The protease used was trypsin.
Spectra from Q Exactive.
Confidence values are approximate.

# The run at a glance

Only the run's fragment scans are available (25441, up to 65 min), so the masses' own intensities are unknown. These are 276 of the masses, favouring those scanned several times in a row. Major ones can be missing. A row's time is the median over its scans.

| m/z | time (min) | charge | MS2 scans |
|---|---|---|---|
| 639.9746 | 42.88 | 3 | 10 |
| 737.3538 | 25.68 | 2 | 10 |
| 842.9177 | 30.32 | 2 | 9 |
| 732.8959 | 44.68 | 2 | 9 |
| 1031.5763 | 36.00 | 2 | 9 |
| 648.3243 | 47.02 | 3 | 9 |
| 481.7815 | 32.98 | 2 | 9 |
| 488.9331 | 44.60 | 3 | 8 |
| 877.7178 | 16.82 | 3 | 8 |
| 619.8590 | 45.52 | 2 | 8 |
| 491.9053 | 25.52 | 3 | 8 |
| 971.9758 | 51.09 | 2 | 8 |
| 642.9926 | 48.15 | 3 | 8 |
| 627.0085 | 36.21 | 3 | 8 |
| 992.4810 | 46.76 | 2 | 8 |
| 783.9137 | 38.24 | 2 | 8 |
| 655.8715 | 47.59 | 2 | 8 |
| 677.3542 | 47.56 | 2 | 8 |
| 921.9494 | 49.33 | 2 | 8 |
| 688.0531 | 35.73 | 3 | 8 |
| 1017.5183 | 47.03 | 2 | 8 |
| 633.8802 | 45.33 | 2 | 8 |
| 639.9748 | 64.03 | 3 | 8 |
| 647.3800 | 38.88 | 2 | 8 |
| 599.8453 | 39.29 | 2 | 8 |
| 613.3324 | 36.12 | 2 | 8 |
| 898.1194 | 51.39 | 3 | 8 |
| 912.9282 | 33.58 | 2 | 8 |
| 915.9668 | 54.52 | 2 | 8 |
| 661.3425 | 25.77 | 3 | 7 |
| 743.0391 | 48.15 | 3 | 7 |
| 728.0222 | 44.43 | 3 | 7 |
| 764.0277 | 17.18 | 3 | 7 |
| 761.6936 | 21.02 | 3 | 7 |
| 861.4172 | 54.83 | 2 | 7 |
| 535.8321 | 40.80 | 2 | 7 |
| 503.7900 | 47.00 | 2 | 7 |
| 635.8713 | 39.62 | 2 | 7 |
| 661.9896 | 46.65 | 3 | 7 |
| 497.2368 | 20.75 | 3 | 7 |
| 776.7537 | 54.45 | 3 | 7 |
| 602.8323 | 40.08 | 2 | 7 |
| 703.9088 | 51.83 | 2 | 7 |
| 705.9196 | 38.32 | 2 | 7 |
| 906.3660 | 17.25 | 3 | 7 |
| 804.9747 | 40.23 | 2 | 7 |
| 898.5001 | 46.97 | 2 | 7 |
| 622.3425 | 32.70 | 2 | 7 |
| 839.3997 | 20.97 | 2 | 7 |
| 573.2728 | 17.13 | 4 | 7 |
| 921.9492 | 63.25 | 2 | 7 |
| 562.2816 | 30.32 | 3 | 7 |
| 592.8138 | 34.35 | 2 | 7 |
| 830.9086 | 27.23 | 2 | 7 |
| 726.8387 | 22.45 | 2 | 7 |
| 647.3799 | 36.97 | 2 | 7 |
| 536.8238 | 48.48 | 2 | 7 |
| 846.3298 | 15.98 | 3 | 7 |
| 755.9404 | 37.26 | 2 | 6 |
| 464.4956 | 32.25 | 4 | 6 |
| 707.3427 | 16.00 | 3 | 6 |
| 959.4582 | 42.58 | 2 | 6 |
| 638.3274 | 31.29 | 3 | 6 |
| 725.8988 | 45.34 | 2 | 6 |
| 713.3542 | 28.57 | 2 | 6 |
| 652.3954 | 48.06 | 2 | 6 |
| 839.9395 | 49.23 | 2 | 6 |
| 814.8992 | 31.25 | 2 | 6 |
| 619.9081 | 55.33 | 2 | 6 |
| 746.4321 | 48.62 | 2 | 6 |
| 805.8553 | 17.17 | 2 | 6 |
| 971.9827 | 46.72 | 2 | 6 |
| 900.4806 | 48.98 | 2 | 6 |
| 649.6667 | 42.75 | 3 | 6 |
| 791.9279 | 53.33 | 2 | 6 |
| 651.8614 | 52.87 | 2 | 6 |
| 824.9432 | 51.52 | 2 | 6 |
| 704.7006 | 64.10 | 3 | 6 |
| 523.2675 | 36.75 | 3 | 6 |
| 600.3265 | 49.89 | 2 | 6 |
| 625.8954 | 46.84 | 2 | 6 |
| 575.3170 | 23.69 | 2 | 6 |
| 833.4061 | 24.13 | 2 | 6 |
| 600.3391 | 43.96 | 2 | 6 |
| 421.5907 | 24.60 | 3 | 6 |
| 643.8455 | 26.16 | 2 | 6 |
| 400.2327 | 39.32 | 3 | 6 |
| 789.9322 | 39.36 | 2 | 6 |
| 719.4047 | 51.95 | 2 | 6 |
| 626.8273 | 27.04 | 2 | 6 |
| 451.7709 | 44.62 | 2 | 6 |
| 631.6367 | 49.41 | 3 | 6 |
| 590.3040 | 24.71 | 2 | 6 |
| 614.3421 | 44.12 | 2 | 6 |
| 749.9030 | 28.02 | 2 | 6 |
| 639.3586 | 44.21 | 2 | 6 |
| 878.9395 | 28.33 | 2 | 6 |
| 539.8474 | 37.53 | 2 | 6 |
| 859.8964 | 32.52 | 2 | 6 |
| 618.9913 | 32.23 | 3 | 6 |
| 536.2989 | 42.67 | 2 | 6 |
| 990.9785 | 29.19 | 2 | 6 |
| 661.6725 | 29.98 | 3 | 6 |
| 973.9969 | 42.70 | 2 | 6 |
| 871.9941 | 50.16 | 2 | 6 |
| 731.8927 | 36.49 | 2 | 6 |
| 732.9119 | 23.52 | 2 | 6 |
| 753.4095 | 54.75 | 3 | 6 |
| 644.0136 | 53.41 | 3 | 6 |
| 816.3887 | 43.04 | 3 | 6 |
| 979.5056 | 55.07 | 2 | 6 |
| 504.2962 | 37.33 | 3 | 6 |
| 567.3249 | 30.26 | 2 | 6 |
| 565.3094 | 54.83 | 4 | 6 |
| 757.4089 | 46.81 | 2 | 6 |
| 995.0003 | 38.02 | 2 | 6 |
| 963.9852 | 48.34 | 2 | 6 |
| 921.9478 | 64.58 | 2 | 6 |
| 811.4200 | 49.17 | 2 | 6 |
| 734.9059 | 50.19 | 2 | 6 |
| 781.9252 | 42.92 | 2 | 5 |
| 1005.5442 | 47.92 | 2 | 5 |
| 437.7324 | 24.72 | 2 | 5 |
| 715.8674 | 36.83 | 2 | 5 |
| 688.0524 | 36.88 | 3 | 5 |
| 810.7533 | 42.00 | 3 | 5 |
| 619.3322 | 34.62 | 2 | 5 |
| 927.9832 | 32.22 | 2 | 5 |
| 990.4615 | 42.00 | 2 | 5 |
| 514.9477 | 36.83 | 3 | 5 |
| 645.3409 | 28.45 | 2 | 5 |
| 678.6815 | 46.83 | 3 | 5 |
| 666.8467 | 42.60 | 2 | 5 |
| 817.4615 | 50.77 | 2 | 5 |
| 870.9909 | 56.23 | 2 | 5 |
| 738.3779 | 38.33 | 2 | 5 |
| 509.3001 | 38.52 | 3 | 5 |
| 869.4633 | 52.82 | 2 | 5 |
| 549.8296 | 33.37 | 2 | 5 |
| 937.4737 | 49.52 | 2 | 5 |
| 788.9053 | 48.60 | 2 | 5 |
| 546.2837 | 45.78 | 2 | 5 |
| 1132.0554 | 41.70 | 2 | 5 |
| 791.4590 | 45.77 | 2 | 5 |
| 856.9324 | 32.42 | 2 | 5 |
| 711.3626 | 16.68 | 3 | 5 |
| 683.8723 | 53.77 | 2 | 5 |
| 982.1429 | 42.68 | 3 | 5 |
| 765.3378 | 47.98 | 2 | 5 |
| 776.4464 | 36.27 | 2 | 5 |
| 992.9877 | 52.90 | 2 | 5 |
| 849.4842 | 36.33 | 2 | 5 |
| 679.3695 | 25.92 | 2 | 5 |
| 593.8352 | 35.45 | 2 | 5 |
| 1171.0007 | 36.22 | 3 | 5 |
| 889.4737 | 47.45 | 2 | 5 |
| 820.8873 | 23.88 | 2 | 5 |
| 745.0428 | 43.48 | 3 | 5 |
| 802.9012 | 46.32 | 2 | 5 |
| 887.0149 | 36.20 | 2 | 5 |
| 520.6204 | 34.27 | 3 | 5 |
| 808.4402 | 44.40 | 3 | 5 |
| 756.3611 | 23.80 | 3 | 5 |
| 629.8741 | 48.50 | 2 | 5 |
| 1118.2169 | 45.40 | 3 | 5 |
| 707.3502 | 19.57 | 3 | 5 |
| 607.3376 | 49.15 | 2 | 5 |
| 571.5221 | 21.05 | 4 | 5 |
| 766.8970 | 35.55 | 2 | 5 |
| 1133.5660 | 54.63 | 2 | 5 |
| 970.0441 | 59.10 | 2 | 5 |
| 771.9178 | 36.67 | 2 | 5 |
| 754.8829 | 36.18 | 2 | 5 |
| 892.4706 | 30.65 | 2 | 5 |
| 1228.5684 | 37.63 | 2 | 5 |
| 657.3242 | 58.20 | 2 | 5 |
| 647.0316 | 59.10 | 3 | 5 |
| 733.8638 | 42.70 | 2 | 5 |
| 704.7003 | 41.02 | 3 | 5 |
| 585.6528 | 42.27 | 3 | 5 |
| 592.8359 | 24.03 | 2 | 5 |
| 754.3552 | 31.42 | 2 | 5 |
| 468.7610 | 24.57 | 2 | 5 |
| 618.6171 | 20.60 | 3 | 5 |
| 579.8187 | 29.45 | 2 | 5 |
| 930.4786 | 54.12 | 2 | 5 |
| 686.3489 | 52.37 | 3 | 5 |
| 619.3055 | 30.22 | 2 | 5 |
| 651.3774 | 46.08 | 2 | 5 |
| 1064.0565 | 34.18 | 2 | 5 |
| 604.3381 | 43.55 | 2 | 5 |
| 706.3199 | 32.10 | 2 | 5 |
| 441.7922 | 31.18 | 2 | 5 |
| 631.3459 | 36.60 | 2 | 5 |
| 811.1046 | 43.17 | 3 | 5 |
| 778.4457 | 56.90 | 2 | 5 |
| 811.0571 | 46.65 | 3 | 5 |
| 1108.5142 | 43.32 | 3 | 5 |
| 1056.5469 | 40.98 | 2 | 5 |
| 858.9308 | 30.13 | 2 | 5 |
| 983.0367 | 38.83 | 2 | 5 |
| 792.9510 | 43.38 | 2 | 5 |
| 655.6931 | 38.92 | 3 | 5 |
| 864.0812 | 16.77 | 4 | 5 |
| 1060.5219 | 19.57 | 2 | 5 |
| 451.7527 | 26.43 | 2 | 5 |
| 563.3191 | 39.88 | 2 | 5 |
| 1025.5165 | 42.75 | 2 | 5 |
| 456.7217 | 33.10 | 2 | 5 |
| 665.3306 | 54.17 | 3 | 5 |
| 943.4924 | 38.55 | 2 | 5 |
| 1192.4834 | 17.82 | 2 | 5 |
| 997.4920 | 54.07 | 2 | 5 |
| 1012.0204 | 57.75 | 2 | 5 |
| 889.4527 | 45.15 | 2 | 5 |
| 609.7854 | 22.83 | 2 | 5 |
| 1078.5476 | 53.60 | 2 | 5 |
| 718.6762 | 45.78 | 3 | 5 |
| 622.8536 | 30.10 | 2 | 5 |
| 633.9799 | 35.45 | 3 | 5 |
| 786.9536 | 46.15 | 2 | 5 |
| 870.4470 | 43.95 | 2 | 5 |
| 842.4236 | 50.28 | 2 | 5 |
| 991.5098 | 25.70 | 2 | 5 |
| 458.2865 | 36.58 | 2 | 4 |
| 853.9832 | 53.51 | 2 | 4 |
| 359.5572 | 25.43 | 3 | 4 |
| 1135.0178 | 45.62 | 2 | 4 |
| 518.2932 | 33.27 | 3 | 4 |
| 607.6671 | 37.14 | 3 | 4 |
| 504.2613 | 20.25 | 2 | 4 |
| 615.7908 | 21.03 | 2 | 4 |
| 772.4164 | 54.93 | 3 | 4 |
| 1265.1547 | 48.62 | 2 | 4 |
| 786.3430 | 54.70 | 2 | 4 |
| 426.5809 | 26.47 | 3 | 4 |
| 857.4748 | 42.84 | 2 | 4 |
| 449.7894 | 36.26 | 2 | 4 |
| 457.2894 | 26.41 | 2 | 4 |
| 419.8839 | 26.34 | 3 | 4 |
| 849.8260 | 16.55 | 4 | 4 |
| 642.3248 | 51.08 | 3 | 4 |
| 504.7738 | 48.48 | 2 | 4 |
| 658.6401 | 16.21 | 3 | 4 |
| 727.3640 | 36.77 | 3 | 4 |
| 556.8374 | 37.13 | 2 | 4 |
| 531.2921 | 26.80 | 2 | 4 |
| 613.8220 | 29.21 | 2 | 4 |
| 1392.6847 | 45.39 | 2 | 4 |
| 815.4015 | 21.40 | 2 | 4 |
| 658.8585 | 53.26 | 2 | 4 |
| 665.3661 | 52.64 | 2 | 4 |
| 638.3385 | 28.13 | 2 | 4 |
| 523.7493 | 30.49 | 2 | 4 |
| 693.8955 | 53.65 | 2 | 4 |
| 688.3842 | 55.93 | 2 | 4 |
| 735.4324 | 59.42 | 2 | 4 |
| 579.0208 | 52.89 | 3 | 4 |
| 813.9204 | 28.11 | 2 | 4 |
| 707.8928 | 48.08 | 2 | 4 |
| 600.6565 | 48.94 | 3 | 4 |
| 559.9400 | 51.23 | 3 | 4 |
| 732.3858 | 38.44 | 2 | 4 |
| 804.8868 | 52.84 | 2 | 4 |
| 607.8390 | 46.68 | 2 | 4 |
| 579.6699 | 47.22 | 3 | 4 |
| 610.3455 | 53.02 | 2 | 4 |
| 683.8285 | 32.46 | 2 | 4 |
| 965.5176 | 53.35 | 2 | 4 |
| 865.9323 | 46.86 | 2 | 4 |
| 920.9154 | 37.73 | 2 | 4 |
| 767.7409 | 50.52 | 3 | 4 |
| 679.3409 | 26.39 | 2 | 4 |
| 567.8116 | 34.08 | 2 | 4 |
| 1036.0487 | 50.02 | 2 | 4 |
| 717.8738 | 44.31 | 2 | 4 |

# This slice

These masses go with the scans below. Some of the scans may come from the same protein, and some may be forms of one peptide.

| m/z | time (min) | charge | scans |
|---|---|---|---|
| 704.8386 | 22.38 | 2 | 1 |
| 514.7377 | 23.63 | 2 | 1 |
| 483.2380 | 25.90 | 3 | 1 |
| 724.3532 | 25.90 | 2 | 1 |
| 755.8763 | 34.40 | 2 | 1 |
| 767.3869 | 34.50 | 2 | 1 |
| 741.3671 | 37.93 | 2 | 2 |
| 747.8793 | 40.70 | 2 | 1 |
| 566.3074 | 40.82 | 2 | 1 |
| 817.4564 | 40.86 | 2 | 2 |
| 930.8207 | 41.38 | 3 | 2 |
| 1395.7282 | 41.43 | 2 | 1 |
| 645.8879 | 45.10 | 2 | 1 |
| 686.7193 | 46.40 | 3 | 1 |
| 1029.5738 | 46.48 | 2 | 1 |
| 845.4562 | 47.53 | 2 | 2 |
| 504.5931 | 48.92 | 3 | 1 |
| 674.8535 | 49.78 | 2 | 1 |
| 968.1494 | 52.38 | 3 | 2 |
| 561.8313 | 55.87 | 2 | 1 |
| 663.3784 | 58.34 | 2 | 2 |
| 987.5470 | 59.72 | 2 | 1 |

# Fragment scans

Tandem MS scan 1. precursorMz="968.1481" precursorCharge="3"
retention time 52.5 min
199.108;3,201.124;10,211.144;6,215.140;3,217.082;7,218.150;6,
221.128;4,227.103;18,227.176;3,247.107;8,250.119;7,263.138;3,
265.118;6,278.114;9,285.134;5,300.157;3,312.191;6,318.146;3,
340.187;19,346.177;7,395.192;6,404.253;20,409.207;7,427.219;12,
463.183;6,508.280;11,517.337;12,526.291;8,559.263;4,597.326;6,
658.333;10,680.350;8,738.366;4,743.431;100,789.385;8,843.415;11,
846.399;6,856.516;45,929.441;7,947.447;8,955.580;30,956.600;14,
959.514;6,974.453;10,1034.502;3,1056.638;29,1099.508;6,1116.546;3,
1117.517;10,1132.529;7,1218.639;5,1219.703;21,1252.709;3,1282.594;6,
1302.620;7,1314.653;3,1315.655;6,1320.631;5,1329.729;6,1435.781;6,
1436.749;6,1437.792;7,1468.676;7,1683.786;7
Ions assigned: y2 = 218.150; y4 = 404.253; y5 = 517.337; y7 = 743.431; y8 = 856.516; y9 = 955.580; y10 = 1056.638; y11 = 1219.703; y13 = 1435.781; b6 = 680.350; b7 = 843.415; b8 = 974.453; b10 = 1132.529; y2-NH3 = 201.124; int. PE-CO = 199.108; int. PI = 211.144; int. SE = 217.082; int. PE = 227.103; int. YT-H2O = 247.107; int. YT = 265.118; int. FH = 285.134; int. LPE = 340.187; int. PEIS = 427.219; int. PEISV = 526.291; int. PEISVA = 597.326; int. PIFHY = 658.333
Candidates, best first: {"GQPIFHYMGTSTFSEYTVLPEISVAK": 0.99}

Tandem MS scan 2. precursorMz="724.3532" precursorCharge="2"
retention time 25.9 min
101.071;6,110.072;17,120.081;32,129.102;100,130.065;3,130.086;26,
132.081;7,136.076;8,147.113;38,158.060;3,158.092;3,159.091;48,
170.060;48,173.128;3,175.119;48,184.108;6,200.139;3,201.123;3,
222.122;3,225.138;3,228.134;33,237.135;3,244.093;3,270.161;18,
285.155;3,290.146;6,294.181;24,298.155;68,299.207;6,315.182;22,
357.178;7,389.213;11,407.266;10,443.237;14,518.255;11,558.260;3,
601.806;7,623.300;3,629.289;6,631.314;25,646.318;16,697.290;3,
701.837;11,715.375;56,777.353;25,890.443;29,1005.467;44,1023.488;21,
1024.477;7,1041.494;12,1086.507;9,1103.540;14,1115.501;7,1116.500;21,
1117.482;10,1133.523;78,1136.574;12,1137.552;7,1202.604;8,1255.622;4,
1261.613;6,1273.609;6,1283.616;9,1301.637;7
Ions assigned: y1 = 175.119; y2 = 290.146; y3 = 389.213; y4 = 518.255; y5 = 646.318; y6 = 777.353; y7 = 890.443; y8 = 1005.467; y9 = 1133.523; y10 = 1261.613; y10²⁺ = 631.314; b2 = 315.182; b3 = 443.237; b4 = 558.260; b10 = 1273.609; y1-NH3 = 158.092; y5-NH3 = 629.289; y9-H2O = 1115.501; y9-NH3 = 1116.500; b2-NH3 = 298.155; b8-H2O = 1041.494; int. QD = 244.093; int. QDL = 357.178; immonium Q = 101.071; immonium W = 159.091
Candidates, best first: {"WKQDLMQEVDR": 0.99}

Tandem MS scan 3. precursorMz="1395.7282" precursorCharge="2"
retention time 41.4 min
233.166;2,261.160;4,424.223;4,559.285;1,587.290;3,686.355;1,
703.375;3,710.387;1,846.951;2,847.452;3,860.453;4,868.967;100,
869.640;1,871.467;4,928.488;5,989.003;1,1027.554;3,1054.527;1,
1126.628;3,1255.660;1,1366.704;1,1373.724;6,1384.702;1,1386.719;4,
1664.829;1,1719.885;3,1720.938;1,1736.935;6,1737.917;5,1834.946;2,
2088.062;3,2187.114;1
Ions assigned: y7 = 703.375; y9 = 871.467; y10 = 928.488; y11 = 1027.554; y12 = 1126.628; y13 = 1255.660; y14 = 1384.702; y17 = 1736.935; y17²⁺ = 868.967; b2 = 261.160; b3 = 424.223; b4 = 587.290; b5 = 686.355; b9 = 1054.527; b14 = 1664.829; b19 = 2088.062; y14-H2O = 1366.704; y17-NH3 = 1719.885; y17-NH3²⁺ = 860.453; y18-NH3 = 1834.946; y22-NH3 = 2187.114; a2 = 233.166; precursor-H2O²⁺ = 1386.719; int. PVREEV = 710.387
Candidates, best first: {"FIYYVGPVDPVREEVVGPAGPTTATR": 0.90}

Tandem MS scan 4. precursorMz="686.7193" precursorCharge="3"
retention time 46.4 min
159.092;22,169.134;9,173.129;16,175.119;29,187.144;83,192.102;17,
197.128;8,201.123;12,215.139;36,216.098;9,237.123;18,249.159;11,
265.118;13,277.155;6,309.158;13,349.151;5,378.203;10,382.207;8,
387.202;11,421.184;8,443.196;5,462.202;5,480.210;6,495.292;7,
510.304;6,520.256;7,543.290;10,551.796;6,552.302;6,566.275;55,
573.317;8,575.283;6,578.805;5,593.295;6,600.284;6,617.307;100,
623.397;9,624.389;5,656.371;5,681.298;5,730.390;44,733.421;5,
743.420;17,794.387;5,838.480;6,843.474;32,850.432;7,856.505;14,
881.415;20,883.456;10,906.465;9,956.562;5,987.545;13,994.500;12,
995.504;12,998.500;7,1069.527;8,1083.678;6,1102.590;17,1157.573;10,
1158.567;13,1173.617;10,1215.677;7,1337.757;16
Ions assigned: y1 = 175.119; y3 = 421.184; y4 = 520.256; y5 = 617.307; y5²⁺ = 309.158; y6 = 730.390; y7 = 843.474; y8 = 956.562; y12 = 1337.757; y13²⁺ = 733.421; b2 = 265.118; b4 = 480.210; b5 = 593.295; b10 = 1102.590; b10²⁺ = 551.796; b11 = 1215.677; y5-NH3 = 600.284; b4-H2O = 462.202; b5-H2O = 575.283; b10-NH3²⁺ = 543.290; b12-NH3²⁺ = 656.371; a2 = 237.123; int. PGLN = 382.207; int. PVMD = 443.196; int. PGLNI = 495.292; b10²⁺ iso1 = 552.302
Candidates, best first: {"YTNTLKPGLNIIIPVMDR": 0.99}

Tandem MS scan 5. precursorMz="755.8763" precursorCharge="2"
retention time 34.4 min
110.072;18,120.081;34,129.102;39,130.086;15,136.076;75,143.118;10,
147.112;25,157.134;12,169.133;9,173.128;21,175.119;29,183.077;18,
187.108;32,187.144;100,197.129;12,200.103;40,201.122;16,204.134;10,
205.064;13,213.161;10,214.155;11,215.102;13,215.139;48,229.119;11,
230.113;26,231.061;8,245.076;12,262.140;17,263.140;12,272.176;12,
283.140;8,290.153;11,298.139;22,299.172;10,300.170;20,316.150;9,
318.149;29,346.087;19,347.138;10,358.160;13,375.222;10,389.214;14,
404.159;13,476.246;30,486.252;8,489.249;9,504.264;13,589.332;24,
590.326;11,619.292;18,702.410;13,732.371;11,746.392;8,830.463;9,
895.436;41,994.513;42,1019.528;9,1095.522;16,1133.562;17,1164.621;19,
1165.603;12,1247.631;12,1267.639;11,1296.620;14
Ions assigned: y1 = 147.112; y2 = 262.140; y3 = 375.222; y4 = 504.264; y5 = 619.292; y6 = 732.371; y7 = 895.436; y8 = 994.513; y10 = 1164.621; b2 = 200.103; b3 = 347.138; b4 = 404.159; y1-H2O = 129.102; y1-NH3 = 130.086; y4-H2O = 486.252; y8-NH3²⁺ = 489.249; b2-NH3 = 183.077; b3-CH4SO = 283.140; int. M[+15.9949]GI = 318.149; int. IDE = 358.160; immonium Y = 136.076
Candidates, best first: {"AQM[+15.9949]GIVYIDEIDK": 0.99}

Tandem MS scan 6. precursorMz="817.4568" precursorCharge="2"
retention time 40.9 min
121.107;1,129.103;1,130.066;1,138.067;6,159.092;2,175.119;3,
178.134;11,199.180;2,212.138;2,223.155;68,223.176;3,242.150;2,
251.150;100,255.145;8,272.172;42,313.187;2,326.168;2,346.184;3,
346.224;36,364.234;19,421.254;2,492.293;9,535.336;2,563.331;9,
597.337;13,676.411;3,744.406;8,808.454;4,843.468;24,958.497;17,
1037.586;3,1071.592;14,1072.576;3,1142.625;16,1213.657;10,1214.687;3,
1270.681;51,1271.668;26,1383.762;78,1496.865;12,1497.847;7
Ions assigned: y1 = 175.119; y2 = 272.172; y5 = 597.337; y6 = 744.406; y7 = 843.468; y8 = 958.497; y9 = 1071.592; y10 = 1142.625; y11 = 1213.657; y12 = 1270.681; y13 = 1383.762; y14 = 1496.865; b2 = 251.150; b3 = 364.234; b4 = 421.254; b5 = 492.293; b6 = 563.331; b7 = 676.411; b10 = 1037.586; y2-NH3 = 255.145; b3-H2O = 346.224; a2 = 223.155; a6 = 535.336; precursor-H2O²⁺ = 808.454; int. IGA = 242.150; int. IGAA = 313.187
Candidates, best first: {"HLIGAAIDVFPVEPR": 0.99}

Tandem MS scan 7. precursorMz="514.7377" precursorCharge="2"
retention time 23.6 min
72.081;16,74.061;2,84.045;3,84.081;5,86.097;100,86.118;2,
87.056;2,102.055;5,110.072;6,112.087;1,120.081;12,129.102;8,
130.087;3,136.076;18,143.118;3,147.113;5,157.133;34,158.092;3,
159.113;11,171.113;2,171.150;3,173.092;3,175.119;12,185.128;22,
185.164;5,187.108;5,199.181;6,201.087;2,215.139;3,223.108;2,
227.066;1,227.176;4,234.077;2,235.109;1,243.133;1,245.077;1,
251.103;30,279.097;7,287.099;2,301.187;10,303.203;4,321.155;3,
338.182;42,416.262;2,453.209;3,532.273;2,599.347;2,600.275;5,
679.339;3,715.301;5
Ions assigned: y1 = 175.119; y2 = 338.182; y3 = 453.209; y4 = 600.275; y5 = 715.301; b2 = 185.128; y1-NH3 = 158.092; y2-NH3 = 321.155; a2 = 157.133; int. AE-CO = 173.092; int. AE = 201.087; int. ED-H2O = 227.066; int. ED = 245.077; int. DY-CO = 251.103; int. DY = 279.097; immonium E-H2O = 84.045; immonium L/I = 86.097; immonium E = 102.055; immonium R-NH3 = 112.087; immonium F = 120.081; immonium Y = 136.076
Candidates, best first: {"LAEDFDYR": 0.99}

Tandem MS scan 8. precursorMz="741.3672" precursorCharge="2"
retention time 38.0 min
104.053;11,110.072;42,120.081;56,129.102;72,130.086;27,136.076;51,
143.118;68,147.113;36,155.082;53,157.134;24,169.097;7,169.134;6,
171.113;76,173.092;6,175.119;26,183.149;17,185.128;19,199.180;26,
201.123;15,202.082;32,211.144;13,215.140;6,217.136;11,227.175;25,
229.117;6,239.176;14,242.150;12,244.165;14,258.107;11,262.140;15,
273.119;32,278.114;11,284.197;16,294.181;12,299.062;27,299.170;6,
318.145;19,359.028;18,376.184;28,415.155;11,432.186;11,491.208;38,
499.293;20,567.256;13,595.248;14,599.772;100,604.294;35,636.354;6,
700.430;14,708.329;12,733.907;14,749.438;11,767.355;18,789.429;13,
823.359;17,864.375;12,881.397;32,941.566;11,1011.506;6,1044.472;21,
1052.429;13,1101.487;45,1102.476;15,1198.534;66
Ions assigned: y1 = 147.113; y2 = 262.140; y3 = 376.184; y4 = 491.208; y5 = 604.294; y6 = 767.355; y7 = 881.397; y8 = 1044.472; y9 = 1101.487; y10 = 1198.534; y10²⁺ = 599.772; b2 = 171.113; b3 = 284.197; y1-H2O = 129.102; y1-NH3 = 130.086; y7-NH3 = 864.375; a2 = 143.118; int. PG = 155.082; int. LP-CO = 183.149; int. LL-CO = 199.180; int. LD-CO = 201.123; int. LP = 211.144; int. LL = 227.175; int. LD = 229.117; int. YN = 278.114; int. PGY = 318.145; int. PGYN = 432.186; int. PGYNY = 595.248; immonium Y = 136.076
Candidates, best first: {"GLLPGYNYLDNDK": 0.99}

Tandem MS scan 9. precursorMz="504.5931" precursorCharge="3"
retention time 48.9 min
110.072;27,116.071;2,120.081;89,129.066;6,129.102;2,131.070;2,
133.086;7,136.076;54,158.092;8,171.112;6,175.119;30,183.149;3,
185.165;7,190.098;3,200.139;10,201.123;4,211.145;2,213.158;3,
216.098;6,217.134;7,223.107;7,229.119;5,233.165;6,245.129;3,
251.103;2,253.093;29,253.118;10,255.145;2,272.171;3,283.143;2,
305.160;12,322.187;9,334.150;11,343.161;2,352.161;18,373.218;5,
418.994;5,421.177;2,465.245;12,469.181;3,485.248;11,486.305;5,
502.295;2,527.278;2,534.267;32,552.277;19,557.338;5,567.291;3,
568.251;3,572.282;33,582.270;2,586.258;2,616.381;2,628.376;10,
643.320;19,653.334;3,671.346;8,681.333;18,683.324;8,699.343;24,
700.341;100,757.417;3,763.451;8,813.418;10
Ions assigned: y1 = 175.119; y2 = 322.187; y3 = 485.248; y4 = 572.282; y5 = 643.320; y6 = 700.341; y7 = 813.418; b2 = 253.093; b3 = 352.161; b4 = 465.245; b5 = 552.277; b6 = 699.343; y1-NH3 = 158.092; y2-NH3 = 305.160; b3-H2O = 334.150; b5-H2O = 534.267; b6-H2O = 681.333; a6 = 671.346; int. GA = 129.066; int. LG = 171.112; int. VL-CO = 185.165; int. LS = 201.123; int. VL = 213.158; int. GAS = 216.098; int. SY-CO = 223.107; int. SY = 251.103; immonium H = 110.072; immonium F = 120.081; immonium Y = 136.076
Candidates, best first: {"HDVLSFLGASYFR": 0.99}

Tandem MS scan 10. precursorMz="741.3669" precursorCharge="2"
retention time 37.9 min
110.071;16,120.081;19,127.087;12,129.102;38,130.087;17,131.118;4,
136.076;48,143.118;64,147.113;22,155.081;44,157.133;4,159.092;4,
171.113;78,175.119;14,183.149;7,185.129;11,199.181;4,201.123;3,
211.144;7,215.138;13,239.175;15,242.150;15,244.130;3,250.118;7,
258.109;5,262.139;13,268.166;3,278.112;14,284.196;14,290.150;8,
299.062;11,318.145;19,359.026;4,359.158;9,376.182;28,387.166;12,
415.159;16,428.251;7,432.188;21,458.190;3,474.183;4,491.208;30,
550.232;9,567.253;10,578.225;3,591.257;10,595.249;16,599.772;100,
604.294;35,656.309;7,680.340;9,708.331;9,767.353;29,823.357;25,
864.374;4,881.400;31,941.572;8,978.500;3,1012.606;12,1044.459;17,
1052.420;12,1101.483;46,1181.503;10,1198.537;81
The same precursor as scan 8 and at about the same time. Recurring here: that scan's y4, y5, y6, y7, y8, y9, y10 and y10²⁺.
Ions assigned: y1 = 147.113; y2 = 262.139; y3 = 376.182; y4 = 491.208; y5 = 604.294; y6 = 767.353; y7 = 881.400; y8 = 1044.459; y9 = 1101.483; y10 = 1198.537; y10²⁺ = 599.772; y11²⁺ = 656.309; b2 = 171.113; b3 = 284.196; y1-H2O = 129.102; y1-NH3 = 130.087; y2-H2O = 244.130; y3-NH3 = 359.158; y4-NH3 = 474.183; y7-NH3 = 864.374; y10-NH3 = 1181.503; y10-NH3²⁺ = 591.257; a2 = 143.118; int. PG-CO = 127.087; int. PG = 155.081; int. LP-CO = 183.149; int. LP = 211.144; int. YN-CO = 250.118; int. LPG = 268.166; int. YN = 278.112; int. PGY = 318.145; int. PGYN = 432.188; int. LDND = 458.190; int. PGYNY = 595.249; int. PGYNYL = 708.331; immonium Y = 136.076
Candidates, best first: {"GLLPGYNYLDNDK": 0.99}

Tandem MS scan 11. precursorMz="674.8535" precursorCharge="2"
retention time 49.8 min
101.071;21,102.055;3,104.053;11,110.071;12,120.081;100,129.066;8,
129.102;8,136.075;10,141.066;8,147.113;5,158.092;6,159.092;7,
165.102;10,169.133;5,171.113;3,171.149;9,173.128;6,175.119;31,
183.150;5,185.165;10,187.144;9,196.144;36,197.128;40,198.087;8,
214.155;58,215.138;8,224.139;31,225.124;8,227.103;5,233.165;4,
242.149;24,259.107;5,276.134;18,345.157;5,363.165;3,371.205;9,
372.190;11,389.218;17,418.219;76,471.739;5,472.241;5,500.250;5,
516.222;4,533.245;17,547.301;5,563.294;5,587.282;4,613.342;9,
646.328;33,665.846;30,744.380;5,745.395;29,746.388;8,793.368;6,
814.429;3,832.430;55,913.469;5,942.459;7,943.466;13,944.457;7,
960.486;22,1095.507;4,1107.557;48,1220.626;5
Ions assigned: y1 = 175.119; y3 = 418.219; y4 = 533.245; y5 = 646.328; y6 = 745.395; y7 = 832.430; y8 = 960.486; y9 = 1107.557; b2 = 242.149; b3 = 389.218; y1-NH3 = 158.092; y4-NH3 = 516.222; y8-NH3 = 943.466; y8-H2O²⁺ = 471.739; b2-H2O = 224.139; b2-NH3 = 225.124; b3-H2O = 371.205; b3-NH3 = 372.190; b4-NH3 = 500.250; b5-NH3 = 587.282; b8-H2O = 913.469; a1 = 101.071; a2 = 214.155; precursor-H2O²⁺ = 665.846; int. FQ = 276.134; int. FQS-H2O = 345.157; int. FQS = 363.165; immonium F = 120.081; immonium W = 159.092; y8-H2O²⁺ iso1 = 472.241
Candidates, best first: {"QLFQSVLDGWR": 0.99}

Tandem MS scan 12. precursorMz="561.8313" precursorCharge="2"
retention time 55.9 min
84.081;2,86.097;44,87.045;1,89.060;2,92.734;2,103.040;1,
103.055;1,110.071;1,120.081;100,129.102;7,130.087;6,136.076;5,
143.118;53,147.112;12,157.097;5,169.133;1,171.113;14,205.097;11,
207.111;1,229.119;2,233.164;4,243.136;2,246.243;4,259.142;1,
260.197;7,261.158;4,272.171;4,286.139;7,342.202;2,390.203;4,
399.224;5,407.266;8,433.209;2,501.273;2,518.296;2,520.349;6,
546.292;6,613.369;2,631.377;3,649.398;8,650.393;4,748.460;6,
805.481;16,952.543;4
Ions assigned: y1 = 147.112; y2 = 260.197; y3 = 407.266; y4 = 520.349; y5 = 649.398; y6 = 748.460; y7 = 805.481; y8 = 952.543; b2 = 171.113; y1-H2O = 129.102; y1-NH3 = 130.087; y5-H2O = 631.377; a2 = 143.118; int. GV = 157.097; int. FG = 205.097; int. VE = 229.119; int. LF-CO = 233.164; int. EL = 243.136; int. LF = 261.158; int. GVE = 286.139; int. VEL = 342.202; int. ELF = 390.203; int. GVEL = 399.224; int. FGVE = 433.209; immonium K-NH3 = 84.081; immonium L/I = 86.097; immonium F = 120.081
Candidates, best first: {"GLFGVELFIK": 0.99}

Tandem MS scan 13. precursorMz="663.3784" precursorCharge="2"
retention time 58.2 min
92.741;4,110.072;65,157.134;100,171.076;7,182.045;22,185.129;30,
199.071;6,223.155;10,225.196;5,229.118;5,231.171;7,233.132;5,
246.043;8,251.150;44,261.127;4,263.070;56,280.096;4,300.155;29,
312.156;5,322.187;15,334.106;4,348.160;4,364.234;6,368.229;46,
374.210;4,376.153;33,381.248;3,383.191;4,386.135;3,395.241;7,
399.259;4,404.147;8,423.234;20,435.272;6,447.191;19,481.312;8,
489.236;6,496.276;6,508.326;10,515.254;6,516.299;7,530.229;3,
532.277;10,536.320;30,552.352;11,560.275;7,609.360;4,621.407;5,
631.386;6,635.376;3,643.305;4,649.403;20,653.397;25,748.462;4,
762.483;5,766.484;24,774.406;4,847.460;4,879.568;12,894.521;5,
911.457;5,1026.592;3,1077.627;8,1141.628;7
Ions assigned: y2 = 231.171; y3 = 368.229; y4 = 481.312; y5 = 552.352; y6 = 653.397; y7 = 766.484; y8 = 879.568; y9 = 1026.592; y10 = 1141.628; b2 = 185.129; b3 = 300.155; b4 = 447.191; b5 = 560.275; b7 = 774.406; y10-CH4SO = 1077.627; b4-CH4SO = 383.191; b5-CH4SO = 496.276; b6-CH4SO = 609.360; a2 = 157.134; a5 = 532.277; int. LH-CO = 223.155; int. ID = 229.118; int. M[+15.9949]L-CO = 233.132; int. LH = 251.150; int. M[+15.9949]L = 261.127; int. DM[+15.9949] = 263.070; int. ALH = 322.187; int. LHL = 364.234; int. M[+15.9949]LL = 374.210; int. IDM[+15.9949] = 376.153; int. LLTA = 399.259; int. TALH = 423.234; int. ALHL = 435.272; int. IDM[+15.9949]L = 489.236; immonium H = 110.072
Candidates, best first: {"AIDM[+15.9949]LLTALHLV": 0.99}

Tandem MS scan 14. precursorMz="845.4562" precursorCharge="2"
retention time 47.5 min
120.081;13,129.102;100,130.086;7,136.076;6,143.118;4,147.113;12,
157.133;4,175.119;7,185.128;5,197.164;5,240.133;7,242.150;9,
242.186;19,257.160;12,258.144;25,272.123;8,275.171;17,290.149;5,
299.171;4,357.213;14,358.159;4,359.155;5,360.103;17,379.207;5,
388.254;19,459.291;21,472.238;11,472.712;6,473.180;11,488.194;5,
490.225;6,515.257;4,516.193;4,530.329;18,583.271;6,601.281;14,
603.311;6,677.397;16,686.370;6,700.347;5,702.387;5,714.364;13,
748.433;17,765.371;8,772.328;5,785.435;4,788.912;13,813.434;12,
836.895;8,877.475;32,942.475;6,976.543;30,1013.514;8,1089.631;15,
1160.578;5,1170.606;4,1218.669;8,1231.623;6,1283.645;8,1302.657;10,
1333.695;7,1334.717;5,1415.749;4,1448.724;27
Ions assigned: y1 = 147.113; y2 = 275.171; y3 = 388.254; y4 = 459.291; y5 = 530.329; y6 = 677.397; y7 = 748.433; y8 = 877.475; y9 = 976.543; y10 = 1089.631; y11 = 1218.669; y12 = 1333.695; y13 = 1448.724; y14²⁺ = 788.912; b2 = 242.186; b3 = 357.213; b4 = 472.238; b5 = 601.281; b6 = 714.364; b7 = 813.434; b8 = 942.475; b9 = 1013.514; b10 = 1160.578; b11 = 1231.623; b12 = 1302.657; b13 = 1415.749; y1-H2O = 129.102; y1-NH3 = 130.086; y2-H2O = 257.160; y2-NH3 = 258.144; b5-H2O = 583.271; a6 = 686.370; a7 = 785.435; int. AL-CO = 157.133; int. AL = 185.128; int. LQ = 242.150; int. AFA = 290.149; int. DEL = 358.159; int. KDD = 359.155; int. DDE = 360.103; immonium F = 120.081
Candidates, best first: {"LKDDELVEAFAALQK": 0.99}

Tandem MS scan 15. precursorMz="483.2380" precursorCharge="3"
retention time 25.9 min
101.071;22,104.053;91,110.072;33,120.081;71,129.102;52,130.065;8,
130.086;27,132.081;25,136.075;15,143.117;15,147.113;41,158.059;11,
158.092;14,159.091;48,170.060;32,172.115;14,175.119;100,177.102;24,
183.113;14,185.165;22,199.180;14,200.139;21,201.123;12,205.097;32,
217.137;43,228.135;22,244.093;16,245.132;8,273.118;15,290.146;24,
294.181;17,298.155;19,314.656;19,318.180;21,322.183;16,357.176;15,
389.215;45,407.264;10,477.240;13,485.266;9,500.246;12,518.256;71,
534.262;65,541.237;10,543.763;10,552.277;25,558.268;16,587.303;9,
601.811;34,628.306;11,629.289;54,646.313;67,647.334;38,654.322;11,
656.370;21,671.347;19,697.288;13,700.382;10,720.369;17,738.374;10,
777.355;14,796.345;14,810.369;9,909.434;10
The same neutral mass as scan 2, in a different charge state and at about the same time. Shared peaks include that scan's b4, y1, y2, y3, y4, y5 and y6.
Ions assigned: y1 = 175.119; y2 = 290.146; y3 = 389.215; y4 = 518.256; y5 = 646.313; y6 = 777.355; b2²⁺ = 158.092; b4 = 558.268; b5 = 671.347; y2-NH3 = 273.118; y4-H2O = 500.246; y5-H2O = 628.306; y5-NH3 = 629.289; y5-H2O²⁺ = 314.656; b2-NH3 = 298.155; b4-NH3 = 541.237; b5-NH3 = 654.322; precursor-H2O³⁺ = 477.240; int. LM-CO = 217.137; int. QD = 244.093; int. LM = 245.132; int. QDL = 357.176; immonium Q = 101.071; immonium M = 104.053; immonium W = 159.091
Candidates, best first: {"WKQDLMQEVDR": 0.99}

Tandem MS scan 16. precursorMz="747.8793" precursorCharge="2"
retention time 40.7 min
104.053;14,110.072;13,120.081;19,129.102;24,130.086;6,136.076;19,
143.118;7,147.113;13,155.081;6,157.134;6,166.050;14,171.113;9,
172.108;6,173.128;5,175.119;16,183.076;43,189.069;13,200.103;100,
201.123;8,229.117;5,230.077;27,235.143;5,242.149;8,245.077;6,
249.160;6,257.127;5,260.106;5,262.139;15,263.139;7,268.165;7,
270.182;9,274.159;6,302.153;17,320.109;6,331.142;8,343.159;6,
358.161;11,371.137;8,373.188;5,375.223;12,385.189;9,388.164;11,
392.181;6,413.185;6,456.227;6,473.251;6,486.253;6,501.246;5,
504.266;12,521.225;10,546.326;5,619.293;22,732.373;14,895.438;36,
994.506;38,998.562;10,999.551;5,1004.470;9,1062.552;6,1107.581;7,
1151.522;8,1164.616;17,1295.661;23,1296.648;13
Relative to scan 5, the neutral mass is about 15.99 Da lighter. The peaks in common include that scan's y2, y3, y4, y5, y6, y7, y8 and y10. Shifted by that mass: scan 5's b3 to 331.142, b4 to 388.164.
Ions assigned: y1 = 147.113; y2 = 262.139; y3 = 375.223; y4 = 504.266; y5 = 619.293; y6 = 732.373; y7 = 895.438; y8 = 994.506; y9 = 1107.581; y10 = 1164.616; y11 = 1295.661; b2 = 200.103; b3 = 331.142; b4 = 388.164; b5 = 501.246; y1-H2O = 129.102; y1-NH3 = 130.086; y4-H2O = 486.253; b2-NH3 = 183.076; b4-NH3 = 371.137; a2 = 172.108; a5 = 473.251; int. GI-CO = 143.118; int. GI = 171.113; int. MG = 189.069; int. ID-CO = 201.123; int. ID = 229.117; int. VY-CO = 235.143; int. DE = 245.077; int. QM = 260.106; int. VY = 263.139; int. GIV = 270.182; int. MGI = 302.153; int. IDE = 358.161; int. YID = 392.181; int. YIDE = 521.225; immonium M = 104.053; immonium Y = 136.076
Candidates, best first: {"AQMGIVYIDEIDK": 0.99}

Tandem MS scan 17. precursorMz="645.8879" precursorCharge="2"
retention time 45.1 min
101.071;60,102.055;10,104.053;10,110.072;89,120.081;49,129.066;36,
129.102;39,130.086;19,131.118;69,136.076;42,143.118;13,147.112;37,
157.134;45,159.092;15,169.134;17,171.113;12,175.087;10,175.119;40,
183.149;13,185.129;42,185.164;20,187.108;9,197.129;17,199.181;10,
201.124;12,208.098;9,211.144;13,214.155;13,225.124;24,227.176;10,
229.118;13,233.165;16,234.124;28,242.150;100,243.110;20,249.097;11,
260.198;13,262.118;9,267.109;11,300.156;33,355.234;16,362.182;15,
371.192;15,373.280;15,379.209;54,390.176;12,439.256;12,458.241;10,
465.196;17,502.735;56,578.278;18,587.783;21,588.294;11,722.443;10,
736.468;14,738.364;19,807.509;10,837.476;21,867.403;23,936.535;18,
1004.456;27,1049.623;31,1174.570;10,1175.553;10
Ions assigned: y1 = 147.112; y2 = 260.198; y3 = 373.280; y6 = 722.443; y7 = 837.476; y8 = 936.535; y9 = 1049.623; b2 = 242.150; b3 = 355.234; y1-H2O = 129.102; y1-NH3 = 130.086; b2-NH3 = 225.124; a2 = 214.155; int. VDSY = 465.196; immonium Q = 101.071; immonium Y = 136.076
Candidates, best first: {"LQLVDSYVLLK": 0.99}

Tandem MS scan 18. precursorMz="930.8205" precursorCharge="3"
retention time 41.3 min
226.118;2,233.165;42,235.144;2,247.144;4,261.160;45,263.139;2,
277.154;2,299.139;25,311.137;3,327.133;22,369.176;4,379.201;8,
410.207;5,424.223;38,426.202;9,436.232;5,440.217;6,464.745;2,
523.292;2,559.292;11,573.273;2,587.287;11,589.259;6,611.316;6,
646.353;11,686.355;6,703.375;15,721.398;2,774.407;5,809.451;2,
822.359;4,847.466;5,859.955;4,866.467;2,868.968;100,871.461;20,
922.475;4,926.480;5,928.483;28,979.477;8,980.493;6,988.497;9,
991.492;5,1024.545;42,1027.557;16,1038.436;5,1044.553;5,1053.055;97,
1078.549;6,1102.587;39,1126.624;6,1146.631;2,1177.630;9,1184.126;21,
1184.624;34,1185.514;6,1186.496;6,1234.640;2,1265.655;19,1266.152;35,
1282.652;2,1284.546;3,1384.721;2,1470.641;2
The same neutral mass as scan 3, in a different charge state and at about the same time. Shared peaks include that scan's b5, y7, y9, y10, y11, y12, y14 and y17²⁺.
Ions assigned: y6 = 646.353; y7 = 703.375; y8 = 774.407; y9 = 871.461; y9²⁺ = 436.232; y10 = 928.483; y10²⁺ = 464.745; y11 = 1027.557; y12 = 1126.624; y14 = 1384.721; y17²⁺ = 868.968; y18²⁺ = 926.480; y20²⁺ = 1024.545; y21²⁺ = 1053.055; y22²⁺ = 1102.587; y23²⁺ = 1184.126; y24²⁺ = 1265.655; b2 = 261.160; b3 = 424.223; b4 = 587.287; b5 = 686.355; b19²⁺ = 1044.553; y8-NH3²⁺ = 379.201; y17-H2O²⁺ = 859.955; a2 = 233.165; a4 = 559.292; int. GPA = 226.118; int. YV-CO = 235.144; int. YV = 263.139; int. IY = 277.154; int. YY-CO = 299.139; int. YY = 327.133; int. GPVD = 369.176; int. YYV = 426.202; int. IYY = 440.217; int. PVREE = 611.316; y23²⁺ iso1 = 1184.624; y24²⁺ iso1 = 1266.152
Candidates, best first: {"FIYYVGPVDPVREEVVGPAGPTTATR": 0.99}

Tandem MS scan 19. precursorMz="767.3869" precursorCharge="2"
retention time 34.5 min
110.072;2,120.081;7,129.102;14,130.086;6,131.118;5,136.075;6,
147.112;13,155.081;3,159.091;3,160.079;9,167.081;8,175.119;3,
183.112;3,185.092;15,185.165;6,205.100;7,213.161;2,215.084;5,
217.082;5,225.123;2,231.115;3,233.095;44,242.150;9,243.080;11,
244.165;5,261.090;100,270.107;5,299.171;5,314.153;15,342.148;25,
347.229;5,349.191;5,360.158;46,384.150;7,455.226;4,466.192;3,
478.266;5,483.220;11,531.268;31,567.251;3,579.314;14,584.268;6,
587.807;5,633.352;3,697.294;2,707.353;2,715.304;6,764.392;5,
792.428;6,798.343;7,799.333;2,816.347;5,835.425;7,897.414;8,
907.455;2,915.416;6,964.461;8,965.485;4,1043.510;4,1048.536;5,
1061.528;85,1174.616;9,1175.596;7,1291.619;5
Ions assigned: no assignments
Candidates, best first: no reliable match

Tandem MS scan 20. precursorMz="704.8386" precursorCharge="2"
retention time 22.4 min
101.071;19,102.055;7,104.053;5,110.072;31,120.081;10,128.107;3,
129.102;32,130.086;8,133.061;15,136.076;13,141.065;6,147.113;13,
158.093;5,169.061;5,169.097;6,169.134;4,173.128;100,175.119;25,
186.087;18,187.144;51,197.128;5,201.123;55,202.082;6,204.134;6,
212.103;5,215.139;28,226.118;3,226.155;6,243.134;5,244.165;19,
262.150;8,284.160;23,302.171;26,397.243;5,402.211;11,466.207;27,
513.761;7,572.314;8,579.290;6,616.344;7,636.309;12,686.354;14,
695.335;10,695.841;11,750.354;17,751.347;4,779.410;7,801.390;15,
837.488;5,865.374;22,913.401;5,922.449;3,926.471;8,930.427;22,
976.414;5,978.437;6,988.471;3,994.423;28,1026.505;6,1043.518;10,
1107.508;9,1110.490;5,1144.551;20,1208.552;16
Ions assigned: y1 = 175.119; y2 = 262.150; y4 = 466.207; y5 = 579.290; y6 = 636.309; y7 = 750.354; y8 = 865.374; y9 = 994.423; y10 = 1107.508; y11 = 1208.552; b2 = 201.123; b3 = 302.171; y1-NH3 = 158.093; y4-CH4SO = 402.211; y6-CH4SO = 572.314; y7-CH4SO = 686.354; y9-CH4SO = 930.427; y9-H2O = 976.414; y11-CH4SO = 1144.551; b3-H2O = 284.160; b4-H2O = 397.243; a2 = 173.128; int. TL-CO = 187.144; int. TL-H2O = 197.128; int. TL = 215.139; int. LE = 243.134; immonium E = 102.055; immonium M = 104.053
Candidates, best first: {"TVTLEDNGIGM[+15.9949]SR": 0.99}

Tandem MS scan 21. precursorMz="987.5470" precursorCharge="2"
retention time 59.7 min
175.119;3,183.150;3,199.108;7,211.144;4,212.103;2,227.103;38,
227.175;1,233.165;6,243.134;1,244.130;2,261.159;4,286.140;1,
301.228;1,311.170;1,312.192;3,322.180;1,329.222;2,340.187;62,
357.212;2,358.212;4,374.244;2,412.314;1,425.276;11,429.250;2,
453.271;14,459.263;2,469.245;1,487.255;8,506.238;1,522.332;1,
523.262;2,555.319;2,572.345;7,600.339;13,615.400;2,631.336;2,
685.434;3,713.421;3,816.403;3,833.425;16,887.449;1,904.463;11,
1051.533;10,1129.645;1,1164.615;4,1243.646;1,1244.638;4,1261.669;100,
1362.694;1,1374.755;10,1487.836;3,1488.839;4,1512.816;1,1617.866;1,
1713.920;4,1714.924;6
Ions assigned: y1 = 175.119; y4 = 523.262; y7 = 833.425; y8 = 904.463; y9 = 1051.533; y10 = 1164.615; y11 = 1261.669; y11²⁺ = 631.336; y12 = 1374.755; y13 = 1487.836; y15 = 1713.920; b2 = 261.159; b3 = 358.212; b4 = 487.255; b5 = 600.339; b6 = 713.421; y4-NH3 = 506.238; y7-NH3 = 816.403; y11-H2O = 1243.646; y11-NH3 = 1244.638; b4-H2O = 469.245; a2 = 233.165; a4 = 459.263; a5 = 572.345; int. IP-CO = 183.150; int. PE-CO = 199.108; int. IP = 211.144; int. PN = 212.103; int. PE = 227.103; int. LL = 227.175; int. EL = 243.134; int. PNV = 311.170; int. IPE = 340.187; int. PLFA = 429.250; int. IPEL = 453.271; y13 iso1 = 1488.839; y15 iso1 = 1714.924
Candidates, best first: {"FIPELLPLFAPNVNSFR": 0.99}

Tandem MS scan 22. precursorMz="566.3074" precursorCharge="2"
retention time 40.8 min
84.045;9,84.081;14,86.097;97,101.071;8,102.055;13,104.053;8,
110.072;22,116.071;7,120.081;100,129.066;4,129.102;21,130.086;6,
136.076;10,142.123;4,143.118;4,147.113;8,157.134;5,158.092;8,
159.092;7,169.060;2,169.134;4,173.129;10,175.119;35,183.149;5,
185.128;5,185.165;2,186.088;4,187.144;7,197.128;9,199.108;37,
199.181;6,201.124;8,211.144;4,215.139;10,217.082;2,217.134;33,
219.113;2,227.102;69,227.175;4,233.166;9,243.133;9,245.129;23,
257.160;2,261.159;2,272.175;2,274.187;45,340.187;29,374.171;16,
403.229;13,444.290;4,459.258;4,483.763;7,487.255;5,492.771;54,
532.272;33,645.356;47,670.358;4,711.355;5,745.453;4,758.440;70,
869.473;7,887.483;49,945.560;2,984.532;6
Ions assigned: y1 = 175.119; y2 = 274.187; y3 = 403.229; y4 = 532.272; y5 = 645.356; y6 = 758.440; y7 = 887.483; y8 = 984.532; y8²⁺ = 492.771; b2 = 245.129; b3 = 374.171; b4 = 487.255; y1-NH3 = 158.092; y2-NH3 = 257.160; y7-H2O = 869.473; y8-H2O²⁺ = 483.763; a2 = 217.134; a4 = 459.258; int. PE-CO = 199.108; int. LL-CO = 199.181; int. EL-CO = 215.139; int. PE = 227.102; int. LL = 227.175; int. EL = 243.133; int. PEL = 340.187; int. PELLEE = 711.355; immonium E-H2O = 84.045; immonium L/I = 86.097; immonium E = 102.055; immonium F = 120.081
Candidates, best first: {"FPELLEEVR": 0.99}

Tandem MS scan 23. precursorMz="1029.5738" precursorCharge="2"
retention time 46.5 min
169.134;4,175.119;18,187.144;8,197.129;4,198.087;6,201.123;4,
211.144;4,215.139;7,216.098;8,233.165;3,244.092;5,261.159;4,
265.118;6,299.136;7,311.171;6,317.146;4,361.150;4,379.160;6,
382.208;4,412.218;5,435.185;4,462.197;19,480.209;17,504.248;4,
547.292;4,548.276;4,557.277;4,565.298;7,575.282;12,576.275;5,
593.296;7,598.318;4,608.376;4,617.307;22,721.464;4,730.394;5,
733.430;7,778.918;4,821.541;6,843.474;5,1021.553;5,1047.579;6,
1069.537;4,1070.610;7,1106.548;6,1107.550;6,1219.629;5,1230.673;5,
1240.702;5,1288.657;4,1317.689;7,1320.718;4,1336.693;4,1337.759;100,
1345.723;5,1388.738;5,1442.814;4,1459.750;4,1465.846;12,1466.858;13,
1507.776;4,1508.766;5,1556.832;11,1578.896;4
The same neutral mass as scan 4, at another charge and at about the same time. Recurring here: scan 4's b4, b5, y1, y5, y6, y7, y12 and y13²⁺.
Ions assigned: y1 = 175.119; y5 = 617.307; y6 = 730.394; y7 = 843.474; y9 = 1070.610; y11 = 1240.702; y12 = 1337.759; y13 = 1465.846; y13²⁺ = 733.430; b2 = 265.118; b3 = 379.160; b4 = 480.209; b5 = 593.296; b3-H2O = 361.150; b4-H2O = 462.197; b5-H2O = 575.282; a5 = 565.298; int. PV-CO = 169.134; int. TL-CO = 187.144; int. PV = 197.129; int. TN-H2O = 198.087; int. IP = 211.144; int. TL = 215.139; int. TN = 216.098; int. TNT-H2O = 299.136; int. TNT = 317.146; int. PGLN = 382.208; int. PGLNII = 608.376; y13 iso1 = 1466.858
Candidates, best first: {"YTNTLKPGLNIIIPVMDR": 0.99}

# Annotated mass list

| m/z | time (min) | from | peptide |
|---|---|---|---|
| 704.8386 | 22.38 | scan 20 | TVTLEDNGIGM[+15.9949]SR |
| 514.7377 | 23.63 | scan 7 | LAEDFDYR |
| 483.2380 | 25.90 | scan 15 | WKQDLMQEVDR |
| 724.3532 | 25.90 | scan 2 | WKQDLMQEVDR |
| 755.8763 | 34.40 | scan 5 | AQM[+15.9949]GIVYIDEIDK |
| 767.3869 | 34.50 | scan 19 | unlabelled |
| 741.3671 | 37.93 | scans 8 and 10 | GLLPGYNYLDNDK |
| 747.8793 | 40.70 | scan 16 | AQMGIVYIDEIDK |
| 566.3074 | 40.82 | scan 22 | FPELLEEVR |
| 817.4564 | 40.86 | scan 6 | HLIGAAIDVFPVEPR |
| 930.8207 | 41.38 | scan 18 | FIYYVGPVDPVREEVVGPAGPTTATR |
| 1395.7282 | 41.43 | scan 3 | FIYYVGPVDPVREEVVGPAGPTTATR |
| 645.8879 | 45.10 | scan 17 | LQLVDSYVLLK |
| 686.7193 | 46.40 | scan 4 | YTNTLKPGLNIIIPVMDR |
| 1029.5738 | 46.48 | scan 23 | YTNTLKPGLNIIIPVMDR |
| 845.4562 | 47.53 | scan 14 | LKDDELVEAFAALQK |
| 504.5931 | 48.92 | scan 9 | HDVLSFLGASYFR |
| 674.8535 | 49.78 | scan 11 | QLFQSVLDGWR |
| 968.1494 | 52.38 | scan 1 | GQPIFHYMGTSTFSEYTVLPEISVAK |
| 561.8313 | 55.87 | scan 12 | GLFGVELFIK |
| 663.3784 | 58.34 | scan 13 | AIDM[+15.9949]LLTALHLV |
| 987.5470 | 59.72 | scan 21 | FIPELLPLFAPNVNSFR |